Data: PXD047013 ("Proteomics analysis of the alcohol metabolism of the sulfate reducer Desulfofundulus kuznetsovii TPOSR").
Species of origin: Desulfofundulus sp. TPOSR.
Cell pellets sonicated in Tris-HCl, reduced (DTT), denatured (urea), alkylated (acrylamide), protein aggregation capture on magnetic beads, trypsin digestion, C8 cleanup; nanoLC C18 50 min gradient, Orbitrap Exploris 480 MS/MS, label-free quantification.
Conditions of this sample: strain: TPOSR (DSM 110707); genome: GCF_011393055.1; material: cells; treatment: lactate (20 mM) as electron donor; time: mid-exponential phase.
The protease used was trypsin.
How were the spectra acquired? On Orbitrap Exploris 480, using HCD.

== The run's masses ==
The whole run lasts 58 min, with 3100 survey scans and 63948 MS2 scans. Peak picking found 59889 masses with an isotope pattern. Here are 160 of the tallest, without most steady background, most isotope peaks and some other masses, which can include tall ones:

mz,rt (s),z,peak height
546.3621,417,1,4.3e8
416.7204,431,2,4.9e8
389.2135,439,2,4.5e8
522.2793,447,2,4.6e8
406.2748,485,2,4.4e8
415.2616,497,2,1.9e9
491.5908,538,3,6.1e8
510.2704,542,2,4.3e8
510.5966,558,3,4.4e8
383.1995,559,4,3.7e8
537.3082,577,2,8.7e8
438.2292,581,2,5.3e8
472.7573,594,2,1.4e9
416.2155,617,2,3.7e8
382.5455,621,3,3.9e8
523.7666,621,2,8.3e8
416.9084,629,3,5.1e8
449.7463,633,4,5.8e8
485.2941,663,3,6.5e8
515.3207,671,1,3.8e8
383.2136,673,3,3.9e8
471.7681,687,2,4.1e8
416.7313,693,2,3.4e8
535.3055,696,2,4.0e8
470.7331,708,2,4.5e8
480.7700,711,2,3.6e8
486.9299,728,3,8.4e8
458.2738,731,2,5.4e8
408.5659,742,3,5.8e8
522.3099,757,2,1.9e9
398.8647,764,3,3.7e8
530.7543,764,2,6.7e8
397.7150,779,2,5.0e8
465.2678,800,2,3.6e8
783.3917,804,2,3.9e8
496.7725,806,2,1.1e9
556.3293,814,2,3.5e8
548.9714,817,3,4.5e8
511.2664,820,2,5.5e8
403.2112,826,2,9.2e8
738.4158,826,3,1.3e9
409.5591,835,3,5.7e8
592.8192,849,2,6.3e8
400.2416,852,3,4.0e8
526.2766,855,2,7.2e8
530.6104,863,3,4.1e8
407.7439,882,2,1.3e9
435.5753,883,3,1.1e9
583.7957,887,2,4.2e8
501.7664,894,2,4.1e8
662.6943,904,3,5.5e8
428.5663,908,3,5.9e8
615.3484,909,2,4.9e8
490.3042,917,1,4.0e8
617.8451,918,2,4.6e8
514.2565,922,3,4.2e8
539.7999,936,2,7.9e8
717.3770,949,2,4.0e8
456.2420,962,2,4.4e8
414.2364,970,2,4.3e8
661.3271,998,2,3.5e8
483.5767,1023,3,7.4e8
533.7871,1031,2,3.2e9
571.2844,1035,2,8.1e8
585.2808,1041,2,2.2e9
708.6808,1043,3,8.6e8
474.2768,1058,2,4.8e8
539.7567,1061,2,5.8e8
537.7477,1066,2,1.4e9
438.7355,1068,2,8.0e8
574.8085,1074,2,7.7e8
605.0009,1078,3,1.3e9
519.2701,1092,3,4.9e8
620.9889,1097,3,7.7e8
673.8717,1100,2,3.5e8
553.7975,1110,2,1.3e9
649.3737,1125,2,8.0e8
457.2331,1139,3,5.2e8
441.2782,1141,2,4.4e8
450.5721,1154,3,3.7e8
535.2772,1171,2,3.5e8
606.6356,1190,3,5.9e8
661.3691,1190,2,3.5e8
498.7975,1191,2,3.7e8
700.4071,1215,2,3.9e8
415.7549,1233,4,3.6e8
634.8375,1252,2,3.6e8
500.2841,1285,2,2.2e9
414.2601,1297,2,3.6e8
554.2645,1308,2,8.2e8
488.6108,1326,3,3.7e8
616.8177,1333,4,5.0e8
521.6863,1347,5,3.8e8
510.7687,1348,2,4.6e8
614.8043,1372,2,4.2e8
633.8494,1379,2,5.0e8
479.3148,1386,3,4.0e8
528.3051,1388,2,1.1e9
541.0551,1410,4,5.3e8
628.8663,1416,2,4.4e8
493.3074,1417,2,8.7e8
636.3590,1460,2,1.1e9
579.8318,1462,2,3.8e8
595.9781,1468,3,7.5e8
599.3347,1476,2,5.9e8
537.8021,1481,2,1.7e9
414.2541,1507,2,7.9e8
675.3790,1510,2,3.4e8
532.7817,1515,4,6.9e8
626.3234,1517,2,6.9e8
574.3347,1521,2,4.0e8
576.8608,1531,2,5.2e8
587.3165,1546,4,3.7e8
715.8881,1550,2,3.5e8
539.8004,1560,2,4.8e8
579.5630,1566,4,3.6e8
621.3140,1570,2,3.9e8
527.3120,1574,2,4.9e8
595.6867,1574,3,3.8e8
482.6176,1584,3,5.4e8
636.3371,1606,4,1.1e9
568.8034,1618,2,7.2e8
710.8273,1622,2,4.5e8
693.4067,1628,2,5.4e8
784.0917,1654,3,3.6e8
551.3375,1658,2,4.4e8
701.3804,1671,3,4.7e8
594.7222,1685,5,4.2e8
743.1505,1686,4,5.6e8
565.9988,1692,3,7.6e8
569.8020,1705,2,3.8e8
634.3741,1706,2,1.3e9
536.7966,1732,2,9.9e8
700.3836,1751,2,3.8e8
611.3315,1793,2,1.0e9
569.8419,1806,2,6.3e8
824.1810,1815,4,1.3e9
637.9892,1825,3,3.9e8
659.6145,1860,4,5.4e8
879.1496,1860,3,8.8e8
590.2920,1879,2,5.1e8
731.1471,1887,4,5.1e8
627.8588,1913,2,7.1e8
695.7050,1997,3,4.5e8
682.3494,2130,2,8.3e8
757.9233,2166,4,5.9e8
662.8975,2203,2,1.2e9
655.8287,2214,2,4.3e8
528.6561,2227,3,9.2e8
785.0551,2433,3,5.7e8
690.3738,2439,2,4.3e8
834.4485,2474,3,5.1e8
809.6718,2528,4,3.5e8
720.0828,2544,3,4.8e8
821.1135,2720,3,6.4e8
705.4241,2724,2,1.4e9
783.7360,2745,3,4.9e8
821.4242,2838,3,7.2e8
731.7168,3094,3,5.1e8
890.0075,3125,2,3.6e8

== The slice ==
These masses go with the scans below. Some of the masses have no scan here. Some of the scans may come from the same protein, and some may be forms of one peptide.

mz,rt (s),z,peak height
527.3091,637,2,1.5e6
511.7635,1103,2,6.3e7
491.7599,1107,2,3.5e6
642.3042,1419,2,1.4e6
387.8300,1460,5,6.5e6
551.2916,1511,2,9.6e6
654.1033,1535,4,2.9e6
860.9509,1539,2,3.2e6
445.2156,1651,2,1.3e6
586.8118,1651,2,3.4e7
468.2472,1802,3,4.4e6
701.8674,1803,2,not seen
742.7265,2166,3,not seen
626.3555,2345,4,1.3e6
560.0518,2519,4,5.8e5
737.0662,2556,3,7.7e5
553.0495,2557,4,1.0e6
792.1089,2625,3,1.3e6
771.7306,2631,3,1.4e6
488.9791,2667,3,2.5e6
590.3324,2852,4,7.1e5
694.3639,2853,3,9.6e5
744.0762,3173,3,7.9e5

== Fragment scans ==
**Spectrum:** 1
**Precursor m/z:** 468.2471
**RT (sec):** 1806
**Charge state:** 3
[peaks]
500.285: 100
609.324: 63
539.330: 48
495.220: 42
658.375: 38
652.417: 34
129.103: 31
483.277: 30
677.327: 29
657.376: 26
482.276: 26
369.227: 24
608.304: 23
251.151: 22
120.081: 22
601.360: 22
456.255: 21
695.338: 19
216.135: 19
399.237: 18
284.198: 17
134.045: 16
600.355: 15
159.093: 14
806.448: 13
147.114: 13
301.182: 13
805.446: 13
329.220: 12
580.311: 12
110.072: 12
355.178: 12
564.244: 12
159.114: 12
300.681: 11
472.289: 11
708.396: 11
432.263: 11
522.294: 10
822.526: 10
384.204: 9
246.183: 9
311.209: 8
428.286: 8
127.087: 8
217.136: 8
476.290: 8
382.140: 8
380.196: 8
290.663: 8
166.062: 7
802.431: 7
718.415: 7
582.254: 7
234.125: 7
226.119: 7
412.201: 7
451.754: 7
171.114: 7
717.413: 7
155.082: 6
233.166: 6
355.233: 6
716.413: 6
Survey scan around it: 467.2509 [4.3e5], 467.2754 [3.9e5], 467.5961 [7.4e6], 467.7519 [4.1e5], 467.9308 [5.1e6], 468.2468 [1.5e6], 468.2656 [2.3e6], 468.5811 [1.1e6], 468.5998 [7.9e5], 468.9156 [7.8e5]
Peaks accounted for: Imm-H (110.07) | Imm-F (120.08) | y1 (134.05) | b2 (251.15) | int(SKL-H2O) (311.21) | int(SKL) (329.22) | b3 (380.20) | int(HED) (382.14) | int(VSKL) (428.29) | int(SKLF) (476.29) | b4 (495.22) | y4 (522.29) | a5 (580.31) | b5 (608.30) | y5 (609.32) | b6-H2O (677.33) | b6 (695.34) | y6 (708.40)
Call: IHEDLSVSKLFD
Match probability: 99%
Other contenders: none
Likely interfering peptide: RLETPFGPAWVK [z=3] - y1 (147.11) | y2 (246.18) | b3 (399.24) | y3 (432.26) | b4 (500.29) | y5 (600.36) | y6 (657.38)

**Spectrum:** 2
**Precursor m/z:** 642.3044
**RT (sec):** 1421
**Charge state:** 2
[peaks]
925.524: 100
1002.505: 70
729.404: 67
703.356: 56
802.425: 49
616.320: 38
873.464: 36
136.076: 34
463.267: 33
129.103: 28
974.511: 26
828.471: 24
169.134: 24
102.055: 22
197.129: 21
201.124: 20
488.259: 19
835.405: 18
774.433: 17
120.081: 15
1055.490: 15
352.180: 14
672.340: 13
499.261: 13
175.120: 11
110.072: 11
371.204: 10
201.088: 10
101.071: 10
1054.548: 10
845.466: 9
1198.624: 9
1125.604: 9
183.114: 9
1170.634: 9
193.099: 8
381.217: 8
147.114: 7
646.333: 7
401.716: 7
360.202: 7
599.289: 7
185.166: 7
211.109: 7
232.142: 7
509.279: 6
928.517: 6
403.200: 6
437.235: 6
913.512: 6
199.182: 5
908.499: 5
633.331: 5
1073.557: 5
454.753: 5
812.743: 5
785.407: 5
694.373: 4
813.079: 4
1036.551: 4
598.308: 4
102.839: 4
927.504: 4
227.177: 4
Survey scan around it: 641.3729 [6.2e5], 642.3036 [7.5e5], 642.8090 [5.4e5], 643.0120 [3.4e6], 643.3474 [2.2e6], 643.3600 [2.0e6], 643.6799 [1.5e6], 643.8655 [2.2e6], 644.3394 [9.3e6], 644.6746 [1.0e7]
Peaks accounted for: Imm-Q (101.07) | a1 (102.06) | y1-H2O (129.10) | Imm-Y (136.08) | y1 (147.11) | a2 (201.12) | b2-H2O (211.11) | y3 (381.22) | y4 (509.28) | y5 (672.34) | y6 (835.41) | y8 (1055.49)
Call: EVGYYYQYAK
Match probability: 90%
Other contenders: none
Likely interfering peptide: RVDQFGVAEPVIQQQGR [z=3] - y1 (175.12) | y2 (232.14) | y3 (360.20) | b3 (371.20) | y4 (488.26) | y5 (616.32) | b5 (646.33) | b6 (703.36) | y6 (729.40) | b7 (802.43) | y7 (828.47) | b8 (873.46) | y8 (925.52) | b9 (1002.51) | y10 (1125.60) | b11 (1198.62)

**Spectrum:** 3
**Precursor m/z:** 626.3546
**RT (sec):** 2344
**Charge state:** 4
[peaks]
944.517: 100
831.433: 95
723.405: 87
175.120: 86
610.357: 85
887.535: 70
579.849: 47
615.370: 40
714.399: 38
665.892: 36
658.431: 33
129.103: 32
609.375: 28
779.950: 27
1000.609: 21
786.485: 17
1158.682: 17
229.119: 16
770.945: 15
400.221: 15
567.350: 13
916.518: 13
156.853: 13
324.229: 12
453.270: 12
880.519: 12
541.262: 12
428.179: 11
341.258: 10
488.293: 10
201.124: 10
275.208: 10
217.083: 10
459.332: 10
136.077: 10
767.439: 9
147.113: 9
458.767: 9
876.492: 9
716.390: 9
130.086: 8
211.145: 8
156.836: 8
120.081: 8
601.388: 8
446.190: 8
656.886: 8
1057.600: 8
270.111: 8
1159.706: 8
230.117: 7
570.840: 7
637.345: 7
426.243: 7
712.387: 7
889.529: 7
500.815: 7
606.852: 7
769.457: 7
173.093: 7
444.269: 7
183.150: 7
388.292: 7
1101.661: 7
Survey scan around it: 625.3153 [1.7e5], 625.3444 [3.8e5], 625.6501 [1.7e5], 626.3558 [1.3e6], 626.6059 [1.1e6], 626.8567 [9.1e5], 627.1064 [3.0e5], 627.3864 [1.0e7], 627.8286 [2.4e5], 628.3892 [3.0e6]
Peaks accounted for: y1-H2O (129.10) | y1-NH3 (130.09) | y1 (147.11) | int(TA) (173.09) | int(ID-CO) (201.12) | b2-NH3 (211.15) | int(DT) (217.08) | int(ID) (229.12) | y2 (275.21) | b3-NH3 (324.23) | b3 (341.26) | y3 (388.29) | int(ITQG) (400.22) | y9^2 (444.27) | y4 (459.33) | b4 (488.29) | y10^2 (500.82) | y12-H2O^2 (570.84) | y12^2 (579.85) | y13-NH3^2 (606.85) | p-CH4SO^4 (610.36) | y13^2 (615.37) | b11^2 (637.35) | y14-H2O^2 (656.89) | y7 (658.43) | y14^2 (665.89) | y15-H2O^2 (714.40) | y15^2 (723.41) | y8-NH3 (769.46) | y16-H2O^2 (770.95) | y16^2 (779.95) | y8 (786.49) | b7 (831.43) | b8-CH4SO (880.52) | y9 (887.54) | a8 (916.52) | b8 (944.52) | y10 (1000.61) | b9 (1057.60) | y11 (1101.66) | y12 (1158.68)
Call: KVIM[+15.9949]IDDIIDTAGTITQGAAALKK
Match probability: 99%
Other contenders: none

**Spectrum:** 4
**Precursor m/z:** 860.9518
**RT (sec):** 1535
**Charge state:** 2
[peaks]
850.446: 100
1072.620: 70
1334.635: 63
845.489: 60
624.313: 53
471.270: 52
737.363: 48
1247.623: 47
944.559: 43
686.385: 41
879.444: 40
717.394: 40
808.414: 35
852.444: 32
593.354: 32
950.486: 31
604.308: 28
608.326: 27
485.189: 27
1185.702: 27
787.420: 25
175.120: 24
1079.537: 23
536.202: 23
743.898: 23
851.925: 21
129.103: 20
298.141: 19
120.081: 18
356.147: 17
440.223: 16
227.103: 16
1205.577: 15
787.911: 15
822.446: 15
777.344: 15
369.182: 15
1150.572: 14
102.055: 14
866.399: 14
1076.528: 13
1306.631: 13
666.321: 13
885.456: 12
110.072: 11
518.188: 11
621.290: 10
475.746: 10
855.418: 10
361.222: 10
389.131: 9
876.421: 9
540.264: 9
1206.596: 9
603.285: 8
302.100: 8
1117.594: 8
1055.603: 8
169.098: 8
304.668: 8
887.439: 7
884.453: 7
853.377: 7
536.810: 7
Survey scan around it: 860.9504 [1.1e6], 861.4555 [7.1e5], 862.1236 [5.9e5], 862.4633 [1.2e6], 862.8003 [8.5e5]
Peaks accounted for: Imm-E (102.06) | Imm-F (120.08) | y1 (175.12) | int(DGE) (302.10) | y3 (361.22) | int(SDGE) (389.13) | b5-H2O (518.19) | b5 (536.20) | y9^2 (536.81) | y10^2 (593.35) | y5 (604.31) | y12^2 (686.39) | y6 (717.39) | y13^2 (743.90) | b7 (777.34) | y14^2 (787.42) | y7 (845.49) | p-NH3^2 (852.44) | b8 (876.42) | y8 (944.56) | y9 (1072.62) | b10 (1117.59) | y10 (1185.70)
Call: FSDGEIQVKINESVR
Match probability: 99%
Other contenders: none

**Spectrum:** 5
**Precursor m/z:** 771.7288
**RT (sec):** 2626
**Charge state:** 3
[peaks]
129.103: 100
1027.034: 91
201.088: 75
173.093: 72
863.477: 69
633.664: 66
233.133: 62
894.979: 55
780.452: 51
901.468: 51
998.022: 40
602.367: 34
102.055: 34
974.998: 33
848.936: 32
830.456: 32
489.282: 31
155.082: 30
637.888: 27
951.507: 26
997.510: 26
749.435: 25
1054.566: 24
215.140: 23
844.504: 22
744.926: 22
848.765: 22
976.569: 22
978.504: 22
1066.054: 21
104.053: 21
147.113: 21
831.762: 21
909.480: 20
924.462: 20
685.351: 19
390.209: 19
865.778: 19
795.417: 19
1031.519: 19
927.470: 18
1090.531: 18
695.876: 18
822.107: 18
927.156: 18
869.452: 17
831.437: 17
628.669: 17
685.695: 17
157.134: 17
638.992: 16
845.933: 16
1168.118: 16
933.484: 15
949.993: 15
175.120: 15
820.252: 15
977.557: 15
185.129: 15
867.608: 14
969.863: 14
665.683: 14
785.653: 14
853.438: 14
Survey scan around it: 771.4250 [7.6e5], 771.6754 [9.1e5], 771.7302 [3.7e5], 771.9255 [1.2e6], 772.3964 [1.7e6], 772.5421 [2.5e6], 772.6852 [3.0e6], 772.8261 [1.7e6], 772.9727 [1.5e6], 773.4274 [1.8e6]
Peaks accounted for: Imm-E (102.06) | Imm-M (104.05) | y1 (175.12) | a2 (233.13) | y12^2 (695.88) | y16^2 (901.47) | y17^2 (949.99) | y18^2 (978.50) | y19^2 (1027.03)
Call: M[+15.9949]LPGPPGWAPWFSEISVGGRR
Match probability: 90%
Other contenders: none

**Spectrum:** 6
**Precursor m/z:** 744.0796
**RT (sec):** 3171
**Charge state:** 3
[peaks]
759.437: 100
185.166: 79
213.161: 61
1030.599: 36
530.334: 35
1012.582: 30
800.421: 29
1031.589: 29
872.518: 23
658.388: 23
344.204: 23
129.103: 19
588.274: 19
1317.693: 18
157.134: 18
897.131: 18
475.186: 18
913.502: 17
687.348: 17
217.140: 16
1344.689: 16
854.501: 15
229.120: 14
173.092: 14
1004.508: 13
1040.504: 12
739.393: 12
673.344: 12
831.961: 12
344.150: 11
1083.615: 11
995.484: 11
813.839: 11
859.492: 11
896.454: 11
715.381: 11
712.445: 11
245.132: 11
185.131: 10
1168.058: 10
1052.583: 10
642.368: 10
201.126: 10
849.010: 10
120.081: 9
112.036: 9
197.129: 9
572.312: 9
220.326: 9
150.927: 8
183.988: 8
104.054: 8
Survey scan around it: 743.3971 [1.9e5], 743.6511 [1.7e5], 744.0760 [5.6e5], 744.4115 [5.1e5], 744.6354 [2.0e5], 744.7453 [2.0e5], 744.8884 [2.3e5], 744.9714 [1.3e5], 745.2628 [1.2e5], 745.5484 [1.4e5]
Peaks accounted for: Imm-M (104.05) | y1-H2O (129.10) | int(TA) (173.09) | a2 (185.17) | int(ID-CO) (201.13) | b2 (213.16) | int(ID) (229.12) | int(IM) (245.13) | b3 (344.20) | int(MIDD) (475.19) | y6 (530.33) | b5 (572.31) | y7 (658.39) | b6 (687.35) | y8 (759.44) | b7 (800.42) | y9-H2O (854.50) | y9 (872.52) | b8 (913.50) | y11-H2O (1012.58) | y11 (1030.60) | y12-H2O (1083.62) | y14 (1317.69)
Call: VIMIDDIIDTAGTITQGAAALK
Match probability: 90%
Other contenders: none

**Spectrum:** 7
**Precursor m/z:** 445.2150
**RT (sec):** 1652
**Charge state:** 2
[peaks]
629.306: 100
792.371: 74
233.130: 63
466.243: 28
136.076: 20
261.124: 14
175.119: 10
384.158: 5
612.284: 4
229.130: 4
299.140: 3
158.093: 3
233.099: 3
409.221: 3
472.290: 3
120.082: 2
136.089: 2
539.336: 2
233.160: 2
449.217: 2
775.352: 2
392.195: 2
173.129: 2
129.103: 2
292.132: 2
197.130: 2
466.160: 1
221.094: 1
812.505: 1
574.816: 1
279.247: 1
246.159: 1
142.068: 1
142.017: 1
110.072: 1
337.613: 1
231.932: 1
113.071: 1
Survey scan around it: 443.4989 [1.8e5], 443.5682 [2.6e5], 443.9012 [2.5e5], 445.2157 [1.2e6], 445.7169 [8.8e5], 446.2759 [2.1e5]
Peaks accounted for: Imm-Y (136.08) | y1-NH3 (158.09) | y1 (175.12) | int(YG) (221.09) | y2-NH3 (229.13) | a2 (233.13) | y2 (246.16) | b2 (261.12) | int(GYA) (292.13) | int(YYG) (384.16) | y3-NH3 (392.20) | y3 (409.22) | y4-NH3 (449.22) | y4 (466.24) | y5-NH3 (612.28) | y5 (629.31) | y6 (792.37)
Call: PYYGYAR
Match probability: 99%
Other contenders: none

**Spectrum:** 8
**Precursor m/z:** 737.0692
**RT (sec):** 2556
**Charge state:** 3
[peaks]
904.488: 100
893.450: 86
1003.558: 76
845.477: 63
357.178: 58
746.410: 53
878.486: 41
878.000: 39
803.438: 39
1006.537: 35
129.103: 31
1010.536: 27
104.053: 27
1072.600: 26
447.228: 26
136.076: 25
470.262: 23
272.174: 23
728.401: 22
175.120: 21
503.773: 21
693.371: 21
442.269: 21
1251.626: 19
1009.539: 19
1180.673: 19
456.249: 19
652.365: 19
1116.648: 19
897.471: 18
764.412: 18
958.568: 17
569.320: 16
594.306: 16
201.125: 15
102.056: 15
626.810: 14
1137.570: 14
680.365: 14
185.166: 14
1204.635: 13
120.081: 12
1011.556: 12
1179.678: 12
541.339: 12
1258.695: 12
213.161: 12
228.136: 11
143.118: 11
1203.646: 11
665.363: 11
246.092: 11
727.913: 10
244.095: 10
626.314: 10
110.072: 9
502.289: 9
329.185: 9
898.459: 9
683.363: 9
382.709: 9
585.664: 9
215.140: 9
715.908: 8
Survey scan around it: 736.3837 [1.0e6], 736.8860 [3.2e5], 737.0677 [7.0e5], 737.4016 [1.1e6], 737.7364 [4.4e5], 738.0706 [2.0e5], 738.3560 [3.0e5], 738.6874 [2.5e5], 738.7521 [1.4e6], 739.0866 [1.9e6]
Peaks accounted for: Imm-E (102.06) | Imm-M (104.05) | y1-H2O (129.10) | b7^2 (382.71) | b8^2 (447.23) | b9^2 (503.77) | b5 (594.31) | b11^2 (626.31) | b11^2 M+1 (626.81) | b6 (693.37) | y7-H2O (728.40) | y7 (746.41) | b7 (764.41) | y8 (845.48) | b8 (893.45) | y9 (958.57) | b9 (1006.54) | y10 (1072.60) | b10 (1137.57) | y11 (1203.65) | b11 (1251.63)
Call: RPEPNVAEIMNIVGDIEGKK
Match probability: 90%
Other contenders: none

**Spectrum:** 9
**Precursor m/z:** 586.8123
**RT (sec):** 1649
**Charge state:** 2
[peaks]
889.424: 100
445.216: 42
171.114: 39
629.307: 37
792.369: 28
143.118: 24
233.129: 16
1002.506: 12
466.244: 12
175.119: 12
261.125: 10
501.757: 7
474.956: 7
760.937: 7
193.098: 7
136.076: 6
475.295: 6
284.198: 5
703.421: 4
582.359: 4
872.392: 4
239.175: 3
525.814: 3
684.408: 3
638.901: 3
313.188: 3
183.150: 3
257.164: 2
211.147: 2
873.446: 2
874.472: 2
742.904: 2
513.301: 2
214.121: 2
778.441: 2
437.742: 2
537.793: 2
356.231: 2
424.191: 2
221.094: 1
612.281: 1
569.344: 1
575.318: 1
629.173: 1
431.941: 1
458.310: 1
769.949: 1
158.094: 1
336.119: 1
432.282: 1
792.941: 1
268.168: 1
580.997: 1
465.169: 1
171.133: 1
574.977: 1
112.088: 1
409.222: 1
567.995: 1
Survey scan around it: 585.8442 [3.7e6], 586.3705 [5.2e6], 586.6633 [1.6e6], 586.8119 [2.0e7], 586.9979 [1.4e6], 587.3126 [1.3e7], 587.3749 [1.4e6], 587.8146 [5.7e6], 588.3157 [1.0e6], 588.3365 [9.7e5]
Against scan 7, this peptide measures about 283.19 Da heavier. The two peak together, so the shorter may have broken off the longer in the ion source. Recurring here: scan 7's y1, y3, y4, y5 and y6.
Peaks accounted for: Imm-R-NH3 (112.09) | Imm-Y (136.08) | a2 (143.12) | y1-NH3 (158.09) | b2 (171.11) | y1 (175.12) | int(LP-CO) (183.15) | int(YG-CO) (193.10) | int(LP) (211.15) | int(YG) (221.09) | int(PY-CO) (233.13) | int(PY) (261.13) | b3 (284.20) | y3 (409.22) | int(PYY) (424.19) | y7^2 (445.22) | y4 (466.24) | y8^2 (501.76) | y5-NH3 (612.28) | y5 (629.31) | y6 (792.37) | y7-NH3 (872.39) | y7 (889.42) | y8 (1002.51)
Call: AVLPYYGYAR
Match probability: 99%
Other contenders: none

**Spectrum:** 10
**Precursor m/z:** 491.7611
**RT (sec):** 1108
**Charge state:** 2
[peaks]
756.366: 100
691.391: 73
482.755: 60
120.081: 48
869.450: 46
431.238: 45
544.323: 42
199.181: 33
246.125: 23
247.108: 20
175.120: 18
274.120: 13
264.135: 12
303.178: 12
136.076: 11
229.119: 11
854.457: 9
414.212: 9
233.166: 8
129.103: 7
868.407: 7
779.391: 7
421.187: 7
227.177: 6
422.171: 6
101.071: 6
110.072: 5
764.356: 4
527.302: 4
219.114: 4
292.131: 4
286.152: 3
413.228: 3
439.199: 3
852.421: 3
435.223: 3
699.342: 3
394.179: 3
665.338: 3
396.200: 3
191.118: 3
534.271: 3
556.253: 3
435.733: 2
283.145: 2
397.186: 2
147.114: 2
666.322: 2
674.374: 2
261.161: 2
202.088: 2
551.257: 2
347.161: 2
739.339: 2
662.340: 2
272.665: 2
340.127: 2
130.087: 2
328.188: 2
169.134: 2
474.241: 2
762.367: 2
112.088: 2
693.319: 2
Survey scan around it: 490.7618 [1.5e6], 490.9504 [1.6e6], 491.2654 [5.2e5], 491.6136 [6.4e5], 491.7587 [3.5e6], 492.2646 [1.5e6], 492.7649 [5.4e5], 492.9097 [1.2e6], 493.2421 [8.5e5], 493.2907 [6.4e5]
Peaks accounted for: a1 (101.07) | Imm-R-NH3 (112.09) | Imm-F (120.08) | Imm-Y (136.08) | y1 (175.12) | int(FI-CO) (233.17) | int(FI) (261.16) | a2 (264.14) | y4^2 (272.67) | b2-H2O (274.12) | y2-NH3 (286.15) | b2 (292.13) | y2 (303.18) | y3-H2O (413.23) | y3-NH3 (414.21) | b3-H2O (421.19) | b3-NH3 (422.17) | y3 (431.24) | b3 (439.20) | p-H2O^2 (482.76) | b4-H2O (534.27) | y4 (544.32) | y5 (691.39) | y6 (854.46)
Call: QYFIQQR
Match probability: 99%
Other contenders: none

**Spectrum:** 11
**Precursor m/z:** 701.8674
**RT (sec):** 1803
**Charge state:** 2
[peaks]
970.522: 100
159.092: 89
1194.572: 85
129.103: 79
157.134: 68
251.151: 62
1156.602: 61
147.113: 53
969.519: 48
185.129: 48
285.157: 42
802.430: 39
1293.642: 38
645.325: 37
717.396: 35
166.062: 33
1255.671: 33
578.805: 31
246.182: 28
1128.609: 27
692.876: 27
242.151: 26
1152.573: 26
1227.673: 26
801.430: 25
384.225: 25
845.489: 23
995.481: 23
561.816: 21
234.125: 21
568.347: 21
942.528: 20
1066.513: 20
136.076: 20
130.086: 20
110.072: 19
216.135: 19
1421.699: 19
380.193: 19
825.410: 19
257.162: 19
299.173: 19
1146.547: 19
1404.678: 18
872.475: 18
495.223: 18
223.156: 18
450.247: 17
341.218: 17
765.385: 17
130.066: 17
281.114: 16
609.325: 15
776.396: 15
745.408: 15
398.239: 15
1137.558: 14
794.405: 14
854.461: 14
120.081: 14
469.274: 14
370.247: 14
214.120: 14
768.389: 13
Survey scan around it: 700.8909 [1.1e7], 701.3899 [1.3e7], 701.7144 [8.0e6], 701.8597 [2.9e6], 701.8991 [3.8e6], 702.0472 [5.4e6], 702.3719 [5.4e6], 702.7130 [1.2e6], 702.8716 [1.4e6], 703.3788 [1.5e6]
The same neutral mass as scan 1, at another charge and at about the same time. Shared peaks include scan 1's b2, b3, b4 and y5.
Peaks accounted for: Imm-H (110.07) | Imm-F (120.08) | a2 (223.16) | b2 (251.15) | y2 (281.11) | b3 (380.19) | b4 (495.22) | b10^2 (561.82) | y5 (609.33) | y11^2 (645.33) | b7-H2O (776.40) | b7 (794.41) | y10 (1152.57)
Call: IHEDLSVSKLFD
Match probability: 99%
Other contenders: none
Likely interfering peptide: LAGGVAVIQVGAATETEMKEK [z=3] - y1 (147.11) | b2 (185.13) | b3 (242.15) | b4 (299.17) | b5 (398.24) | b7 (568.35) | y6 (765.39) | y8 (995.48) | y9 (1066.51) | y11 (1194.57) | y12 (1293.64) | y13 (1421.70)

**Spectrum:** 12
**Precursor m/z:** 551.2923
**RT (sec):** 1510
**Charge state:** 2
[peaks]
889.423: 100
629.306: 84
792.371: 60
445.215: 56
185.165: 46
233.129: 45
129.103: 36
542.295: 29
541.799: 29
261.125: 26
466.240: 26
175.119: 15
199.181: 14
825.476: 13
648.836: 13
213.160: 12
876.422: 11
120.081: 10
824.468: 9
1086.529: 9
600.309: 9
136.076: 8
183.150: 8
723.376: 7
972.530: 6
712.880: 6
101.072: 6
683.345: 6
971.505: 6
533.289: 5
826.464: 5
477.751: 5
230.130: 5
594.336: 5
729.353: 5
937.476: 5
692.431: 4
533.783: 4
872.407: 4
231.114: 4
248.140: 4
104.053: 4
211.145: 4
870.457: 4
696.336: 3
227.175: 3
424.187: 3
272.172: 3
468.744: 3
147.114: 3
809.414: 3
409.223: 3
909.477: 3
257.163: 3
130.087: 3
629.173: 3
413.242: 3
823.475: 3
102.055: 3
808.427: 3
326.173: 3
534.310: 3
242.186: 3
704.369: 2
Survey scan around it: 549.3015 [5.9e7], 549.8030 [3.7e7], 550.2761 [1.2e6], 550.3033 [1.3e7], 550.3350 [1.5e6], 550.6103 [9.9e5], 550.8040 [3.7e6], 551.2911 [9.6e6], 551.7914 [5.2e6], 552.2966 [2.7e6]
Relative to scan 9, this peptide measures about 71.04 Da lighter. Shared peaks include that scan's y1, y3, y4, y5, y6, y7 and y7^2. Shifted by that mass: scan 9's b3 to 213.16 (b2 here).
Peaks accounted for: Imm-Y (136.08) | y1 (175.12) | int(LP-CO) (183.15) | a2 (185.17) | int(LP) (211.15) | b2 (213.16) | int(PY-CO) (233.13) | int(PY) (261.13) | y3 (409.22) | int(PYY) (424.19) | y7^2 (445.22) | y4 (466.24) | y5 (629.31) | y6 (792.37) | y7 (889.42)
Call: VLPYYGYAR
Match probability: 99%
Other contenders: none

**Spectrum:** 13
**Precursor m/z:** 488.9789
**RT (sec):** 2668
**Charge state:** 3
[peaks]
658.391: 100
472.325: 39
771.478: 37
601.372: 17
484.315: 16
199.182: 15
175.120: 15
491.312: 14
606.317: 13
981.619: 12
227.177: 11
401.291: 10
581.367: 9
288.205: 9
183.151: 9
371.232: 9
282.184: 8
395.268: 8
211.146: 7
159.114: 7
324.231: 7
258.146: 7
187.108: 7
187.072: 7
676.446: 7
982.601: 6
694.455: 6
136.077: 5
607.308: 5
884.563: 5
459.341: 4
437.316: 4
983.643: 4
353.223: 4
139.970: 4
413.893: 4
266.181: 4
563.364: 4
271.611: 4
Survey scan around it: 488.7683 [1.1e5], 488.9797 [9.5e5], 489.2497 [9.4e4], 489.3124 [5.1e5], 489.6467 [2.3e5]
Peaks accounted for: int(SV-CO) (159.11) | y1 (175.12) | int(PL-CO) (183.15) | int(GE) (187.07) | int(SV) (187.11) | a2 (199.18) | int(PL) (211.15) | b2 (227.18) | int(SVA) (258.15) | int(APL) (282.18) | y2 (288.21) | int(PLL) (324.23) | int(LSVA) (371.23) | b4-H2O (395.27) | y3 (401.29) | y4 (472.33) | b5 (484.32) | y9^2 (491.31) | b6-H2O (563.36) | b6 (581.37) | y5 (601.37) | y6 (658.39) | b7-H2O (676.45) | b7 (694.46) | y7 (771.48) | y8 (884.56) | y9 (981.62)
Call: ILSVAPLLGEAIIR
Match probability: 99%
Other contenders: none

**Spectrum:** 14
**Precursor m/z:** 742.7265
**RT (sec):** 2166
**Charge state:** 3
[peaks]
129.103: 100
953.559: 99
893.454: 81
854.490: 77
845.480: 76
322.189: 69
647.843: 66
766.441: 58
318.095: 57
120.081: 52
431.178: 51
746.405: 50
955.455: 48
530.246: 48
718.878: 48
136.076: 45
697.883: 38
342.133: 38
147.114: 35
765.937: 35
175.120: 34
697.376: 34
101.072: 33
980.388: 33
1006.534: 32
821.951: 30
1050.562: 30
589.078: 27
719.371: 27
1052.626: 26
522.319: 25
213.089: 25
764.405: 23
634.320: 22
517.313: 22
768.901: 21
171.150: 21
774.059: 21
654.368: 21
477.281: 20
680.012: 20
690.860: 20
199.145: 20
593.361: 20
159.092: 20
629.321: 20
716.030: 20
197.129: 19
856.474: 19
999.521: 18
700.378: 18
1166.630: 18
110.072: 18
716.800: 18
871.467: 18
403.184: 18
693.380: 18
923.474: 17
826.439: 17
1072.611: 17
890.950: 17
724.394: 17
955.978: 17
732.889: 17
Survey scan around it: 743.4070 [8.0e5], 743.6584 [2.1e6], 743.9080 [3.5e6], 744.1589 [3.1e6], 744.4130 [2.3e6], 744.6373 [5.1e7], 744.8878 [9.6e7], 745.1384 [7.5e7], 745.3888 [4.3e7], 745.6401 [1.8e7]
Peaks accounted for: y1-H2O (129.10) | y1 (147.11) | b11^2 (634.32) | b12^2 (690.86) | b6 (693.38) | y7 (746.41) | b7 (764.41) | b14^2 (768.90) | y8 (845.48) | b8 (893.45) | b9 (1006.53) | y10 (1072.61)
Call: RPEPNVAEIM[+15.9949]NIVGDIEGKK selected as M+1
Match probability: 98%
Other contenders: none

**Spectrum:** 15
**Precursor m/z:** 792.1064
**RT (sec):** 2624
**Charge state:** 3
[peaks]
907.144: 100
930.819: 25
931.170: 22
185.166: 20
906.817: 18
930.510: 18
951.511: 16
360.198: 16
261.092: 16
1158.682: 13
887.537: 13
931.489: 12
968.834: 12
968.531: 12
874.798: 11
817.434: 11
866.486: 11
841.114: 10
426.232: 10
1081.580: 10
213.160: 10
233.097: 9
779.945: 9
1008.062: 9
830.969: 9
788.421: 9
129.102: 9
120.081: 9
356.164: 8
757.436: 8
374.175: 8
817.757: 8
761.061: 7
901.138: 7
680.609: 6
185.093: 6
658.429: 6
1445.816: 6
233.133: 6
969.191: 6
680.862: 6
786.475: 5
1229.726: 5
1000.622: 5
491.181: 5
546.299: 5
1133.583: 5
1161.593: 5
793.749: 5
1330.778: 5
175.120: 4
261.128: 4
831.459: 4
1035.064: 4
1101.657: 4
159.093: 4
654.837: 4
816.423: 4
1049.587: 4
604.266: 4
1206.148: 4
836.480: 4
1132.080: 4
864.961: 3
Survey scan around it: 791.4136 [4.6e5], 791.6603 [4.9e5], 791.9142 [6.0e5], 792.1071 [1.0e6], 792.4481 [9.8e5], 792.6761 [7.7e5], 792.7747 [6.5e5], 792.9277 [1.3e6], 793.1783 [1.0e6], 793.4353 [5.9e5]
Against scan 3, this peptide measures about 128.09 Da lighter. Recurring here: scan 3's y7, y9, y10, y11, y12 and y16^2. Moved by the same mass: that scan's b3 to 213.16 (b2 here), b4 to 360.20 (b3 here), b8 to 816.42 (b7 here).
Peaks accounted for: y1-H2O (129.10) | a2 (185.17) | b2 (213.16) | b3 (360.20) | int(M[+15.9949]IDD) (491.18) | y7 (658.43) | y16^2 (779.95) | b7 (816.42) | y17^2 (836.48) | y9 (887.54) | y19^2 (951.51) | y10 (1000.62) | y20^2 (1008.06) | y21-CH4SO^2 (1049.59) | y21^2 (1081.58) | y11 (1101.66) | y12 (1158.68) | y13 (1229.73) | y14 (1330.78) | y15 (1445.82)
Call: VIM[+15.9949]IDDIIDTAGTITQGAAALKK
Match probability: 99%
Other contenders: none

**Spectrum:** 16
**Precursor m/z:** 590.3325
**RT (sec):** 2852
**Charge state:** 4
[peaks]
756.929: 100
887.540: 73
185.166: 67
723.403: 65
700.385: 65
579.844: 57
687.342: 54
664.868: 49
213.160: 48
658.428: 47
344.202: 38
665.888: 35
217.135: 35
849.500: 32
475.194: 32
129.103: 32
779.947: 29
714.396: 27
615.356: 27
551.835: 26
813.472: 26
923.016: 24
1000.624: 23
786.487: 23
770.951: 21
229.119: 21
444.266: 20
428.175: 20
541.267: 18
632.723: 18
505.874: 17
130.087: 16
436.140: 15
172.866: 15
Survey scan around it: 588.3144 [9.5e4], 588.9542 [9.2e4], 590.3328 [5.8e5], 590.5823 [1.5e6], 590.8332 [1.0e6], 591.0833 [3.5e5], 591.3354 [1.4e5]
Compared with scan 15, this peptide measures about 16.00 Da lighter. Shared peaks include scan 15's b2, y7, y9, y10 and y16^2. Shifted by that mass: scan 15's b3 to 344.20.
Peaks accounted for: y1-H2O (129.10) | y1-NH3 (130.09) | a2 (185.17) | b2 (213.16) | int(ID) (229.12) | b3 (344.20) | y9^2 (444.27) | y12^2 (579.84) | y13^2 (615.36) | y7 (658.43) | y14^2 (665.89) | b6 (687.34) | y15-H2O^2 (714.40) | y15^2 (723.40) | y16-H2O^2 (770.95) | y16^2 (779.95) | y8 (786.49) | y9 (887.54) | y10 (1000.62)
Call: VIMIDDIIDTAGTITQGAAALKK
Match probability: 99%
Other contenders: none

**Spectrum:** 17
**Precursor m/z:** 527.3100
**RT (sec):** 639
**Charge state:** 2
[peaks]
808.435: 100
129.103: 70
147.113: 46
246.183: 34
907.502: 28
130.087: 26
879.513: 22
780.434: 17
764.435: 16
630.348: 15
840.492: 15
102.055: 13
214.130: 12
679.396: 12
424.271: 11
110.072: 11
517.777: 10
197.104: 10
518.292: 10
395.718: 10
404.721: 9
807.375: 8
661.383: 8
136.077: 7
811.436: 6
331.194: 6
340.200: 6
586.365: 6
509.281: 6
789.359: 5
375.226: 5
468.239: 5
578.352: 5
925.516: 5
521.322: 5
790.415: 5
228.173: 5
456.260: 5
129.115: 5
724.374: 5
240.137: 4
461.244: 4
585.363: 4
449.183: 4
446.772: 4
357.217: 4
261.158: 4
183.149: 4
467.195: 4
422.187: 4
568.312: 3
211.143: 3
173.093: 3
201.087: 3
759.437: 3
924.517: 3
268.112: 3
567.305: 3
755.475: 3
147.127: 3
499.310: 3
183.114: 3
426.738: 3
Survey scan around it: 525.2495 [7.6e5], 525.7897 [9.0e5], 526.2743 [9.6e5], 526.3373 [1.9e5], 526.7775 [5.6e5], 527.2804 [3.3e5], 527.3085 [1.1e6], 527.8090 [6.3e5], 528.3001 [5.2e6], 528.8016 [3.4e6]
Peaks accounted for: Imm-E (102.06) | y1-H2O (129.10) | Imm-R (129.12) | y1-NH3 (130.09) | y1 (147.11) | int(PL-CO) (183.15) | b2-NH3 (197.10) | int(PL) (211.14) | b2 (214.13) | y2-H2O (228.17) | y2 (246.18) | b7-H2O^2 (331.19) | b7^2 (340.20) | y3-H2O (357.22) | y3 (375.23) | b8-H2O^2 (395.72) | b8^2 (404.72) | b4 (424.27) | b5 (521.32) | b6 (578.35) | y6 (630.35) | b7-H2O (661.38) | b7 (679.40) | b8-H2O (790.42) | b8 (808.44) | y8 (840.49) | a9 (879.51) | b9 (907.50)
Call: GRPLPGTEVK
Match probability: 99%
Other contenders: none

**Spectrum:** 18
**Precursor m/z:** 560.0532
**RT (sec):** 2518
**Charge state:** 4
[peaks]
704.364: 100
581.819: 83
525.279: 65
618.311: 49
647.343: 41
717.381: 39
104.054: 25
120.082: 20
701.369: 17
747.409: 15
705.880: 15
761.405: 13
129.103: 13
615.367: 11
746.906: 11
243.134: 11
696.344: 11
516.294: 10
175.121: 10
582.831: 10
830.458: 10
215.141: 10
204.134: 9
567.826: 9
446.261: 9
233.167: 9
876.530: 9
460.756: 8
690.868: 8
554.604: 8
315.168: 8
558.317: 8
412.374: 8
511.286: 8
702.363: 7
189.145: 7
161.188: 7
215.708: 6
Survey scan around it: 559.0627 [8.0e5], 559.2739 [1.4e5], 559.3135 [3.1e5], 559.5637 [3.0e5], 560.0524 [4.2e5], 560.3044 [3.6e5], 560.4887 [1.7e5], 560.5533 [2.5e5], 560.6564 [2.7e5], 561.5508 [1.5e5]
Peaks accounted for: Imm-M (104.05) | y1-H2O (129.10) | y2 (204.13) | int(EI-CO) (215.14) | int(EI) (243.13) | y3-H2O (315.17) | y4 (446.26) | b8^2 (460.76) | b9^2 (525.28) | b10^2 (581.82) | y6 (618.31) | b11^2 (647.34) | b12^2 (704.36) | y7 (717.38) | y8 (830.46)
Call: RRPEPNVAEIMNIVGDIEGK
Match probability: 90%
Other contenders: none

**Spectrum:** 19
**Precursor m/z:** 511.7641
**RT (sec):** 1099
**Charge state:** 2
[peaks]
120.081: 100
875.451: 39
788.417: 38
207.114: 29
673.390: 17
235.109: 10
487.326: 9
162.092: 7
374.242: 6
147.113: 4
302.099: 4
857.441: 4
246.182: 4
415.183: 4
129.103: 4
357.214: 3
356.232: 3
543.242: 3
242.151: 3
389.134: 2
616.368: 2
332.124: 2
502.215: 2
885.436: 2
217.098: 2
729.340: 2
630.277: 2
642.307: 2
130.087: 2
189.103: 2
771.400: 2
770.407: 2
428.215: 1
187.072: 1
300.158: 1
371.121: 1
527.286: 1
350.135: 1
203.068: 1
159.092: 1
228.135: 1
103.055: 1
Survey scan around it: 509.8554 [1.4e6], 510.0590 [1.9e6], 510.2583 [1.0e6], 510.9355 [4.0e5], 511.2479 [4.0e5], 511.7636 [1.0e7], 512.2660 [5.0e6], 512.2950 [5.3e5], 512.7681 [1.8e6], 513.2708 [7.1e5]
Against scan 4, this peptide measures about 698.38 Da lighter. Moved by the same mass: that scan's y7 to 147.11 (y1 here), y8 to 246.18 (y2 here), y9 to 374.24 (y3 here), y10 to 487.33 (y4 here).
Peaks accounted for: Imm-F (120.08) | y1-H2O (129.10) | y1-NH3 (130.09) | y1 (147.11) | int(GE) (187.07) | int(SD) (203.07) | a2 (207.11) | b2-H2O (217.10) | int(QV) (228.14) | b2 (235.11) | int(IQ) (242.15) | y2 (246.18) | int(GEI) (300.16) | int(DGE) (302.10) | b3-H2O (332.12) | b3 (350.14) | y3-H2O (356.23) | y3-NH3 (357.21) | y3 (374.24) | int(SDGE) (389.13) | int(DGEI) (415.18) | int(GEIQ) (428.22) | y4 (487.33) | y5 (616.37) | y6 (673.39) | y7-H2O (770.41) | y7 (788.42) | y8-H2O (857.44) | y8 (875.45)
Call: FSDGEIQVK
Match probability: 99%
Other contenders: none

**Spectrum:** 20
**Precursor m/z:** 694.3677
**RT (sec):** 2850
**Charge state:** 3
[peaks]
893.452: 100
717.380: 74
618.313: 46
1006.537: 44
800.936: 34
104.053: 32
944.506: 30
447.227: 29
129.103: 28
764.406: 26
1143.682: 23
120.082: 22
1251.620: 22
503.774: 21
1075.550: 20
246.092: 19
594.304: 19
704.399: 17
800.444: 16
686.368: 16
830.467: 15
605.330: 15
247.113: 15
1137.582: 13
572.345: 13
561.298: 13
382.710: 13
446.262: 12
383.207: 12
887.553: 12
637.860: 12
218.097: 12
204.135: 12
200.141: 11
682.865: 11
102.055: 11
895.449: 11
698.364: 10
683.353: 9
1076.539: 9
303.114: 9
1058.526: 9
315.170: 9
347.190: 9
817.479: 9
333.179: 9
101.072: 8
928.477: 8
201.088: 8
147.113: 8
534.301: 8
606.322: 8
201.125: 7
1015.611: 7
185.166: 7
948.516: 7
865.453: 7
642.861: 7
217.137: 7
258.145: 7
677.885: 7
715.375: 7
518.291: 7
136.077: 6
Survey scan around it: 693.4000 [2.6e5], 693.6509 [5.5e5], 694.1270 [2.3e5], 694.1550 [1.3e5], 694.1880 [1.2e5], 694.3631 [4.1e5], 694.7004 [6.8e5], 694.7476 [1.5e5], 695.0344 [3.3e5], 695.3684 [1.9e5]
Compared with scan 8, this peptide measures about 128.10 Da lighter. The peaks in common include that scan's b7, b7^2, b8, b8^2, b9, b9^2, b10 and b11. Moved by the same mass: that scan's y7 to 618.31 (y6 here), y8 to 717.38 (y7 here), y9 to 830.47 (y8 here), y10 to 944.51 (y9 here), y11 to 1075.55 (y10 here).
Peaks accounted for: Imm-E (102.06) | Imm-M (104.05) | y1-H2O (129.10) | y1 (147.11) | int(AE) (201.09) | y2 (204.14) | int(MN-CO) (218.10) | int(MN) (246.09) | y3-H2O (315.17) | y3 (333.18) | b6^2 (347.19) | b7^2 (382.71) | b3 (383.21) | y4 (446.26) | b8^2 (447.23) | b9^2 (503.77) | y5 (561.30) | b5 (594.30) | y6 (618.31) | b12^2 (682.87) | y7 (717.38) | b7 (764.41) | y8 (830.47) | a8 (865.45) | b8 (893.45) | y9 (944.51) | b9 (1006.54) | y10-NH3 (1058.53) | y10 (1075.55) | b10 (1137.58) | b11 (1251.62)
Call: RPEPNVAEIMNIVGDIEGK
Match probability: 99%
Other contenders: none

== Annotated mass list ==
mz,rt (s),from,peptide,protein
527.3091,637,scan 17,GRPLPGTEVK,DUF4198 domain-containing protein (A0A6N7IRZ9)
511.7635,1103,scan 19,FSDGEIQVK,prs
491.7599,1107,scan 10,QYFIQQR,prs
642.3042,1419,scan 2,EVGYYYQYAK,DUF4198 domain-containing protein (A0A6N7IRZ9)
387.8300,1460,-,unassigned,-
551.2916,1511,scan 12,VLPYYGYAR,prs
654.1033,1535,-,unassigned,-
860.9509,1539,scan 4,FSDGEIQVKINESVR,prs
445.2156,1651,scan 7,PYYGYAR,prs
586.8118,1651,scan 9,AVLPYYGYAR,prs
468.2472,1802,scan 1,IHEDLSVSKLFD,prs
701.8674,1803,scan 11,IHEDLSVSKLFD,prs
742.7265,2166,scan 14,RPEPNVAEIM[+15.9949]NIVGDIEGKK selected as M+1,prs
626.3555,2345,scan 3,KVIM[+15.9949]IDDIIDTAGTITQGAAALKK,prs
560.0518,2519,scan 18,RRPEPNVAEIMNIVGDIEGK,prs
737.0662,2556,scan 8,RPEPNVAEIMNIVGDIEGKK,prs
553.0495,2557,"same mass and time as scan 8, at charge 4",RPEPNVAEIMNIVGDIEGKK,prs
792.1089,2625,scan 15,VIM[+15.9949]IDDIIDTAGTITQGAAALKK,prs
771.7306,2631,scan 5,M[+15.9949]LPGPPGWAPWFSEISVGGRR,prs
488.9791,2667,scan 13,ILSVAPLLGEAIIR,prs
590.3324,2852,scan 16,VIMIDDIIDTAGTITQGAAALKK,prs
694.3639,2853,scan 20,RPEPNVAEIMNIVGDIEGK,prs
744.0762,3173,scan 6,VIMIDDIIDTAGTITQGAAALK,prs

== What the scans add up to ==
- Scans 1, 3, 4, 5, 6, 7, 8, 9, 10, 11, 12, 13, 14, 15, 16, 18, 19 and 20: 15 peptides of Ribose-phosphate pyrophosphokinase (prs, A0A1M6CUL5, Desulfofundulus thermosubterraneus). These scans cover residues 1-21, 59-73, 111-120, 177-183, 217-260 and 310-335 of its 335 residues.
- Scans 2 and 17: 2 peptides of DUF4198 domain-containing protein (GFC01_06440, A0A6N7IRZ9, Desulfofundulus thermobenzoicus). These scans cover residues 114-123 and 174-183 of its 248 residues.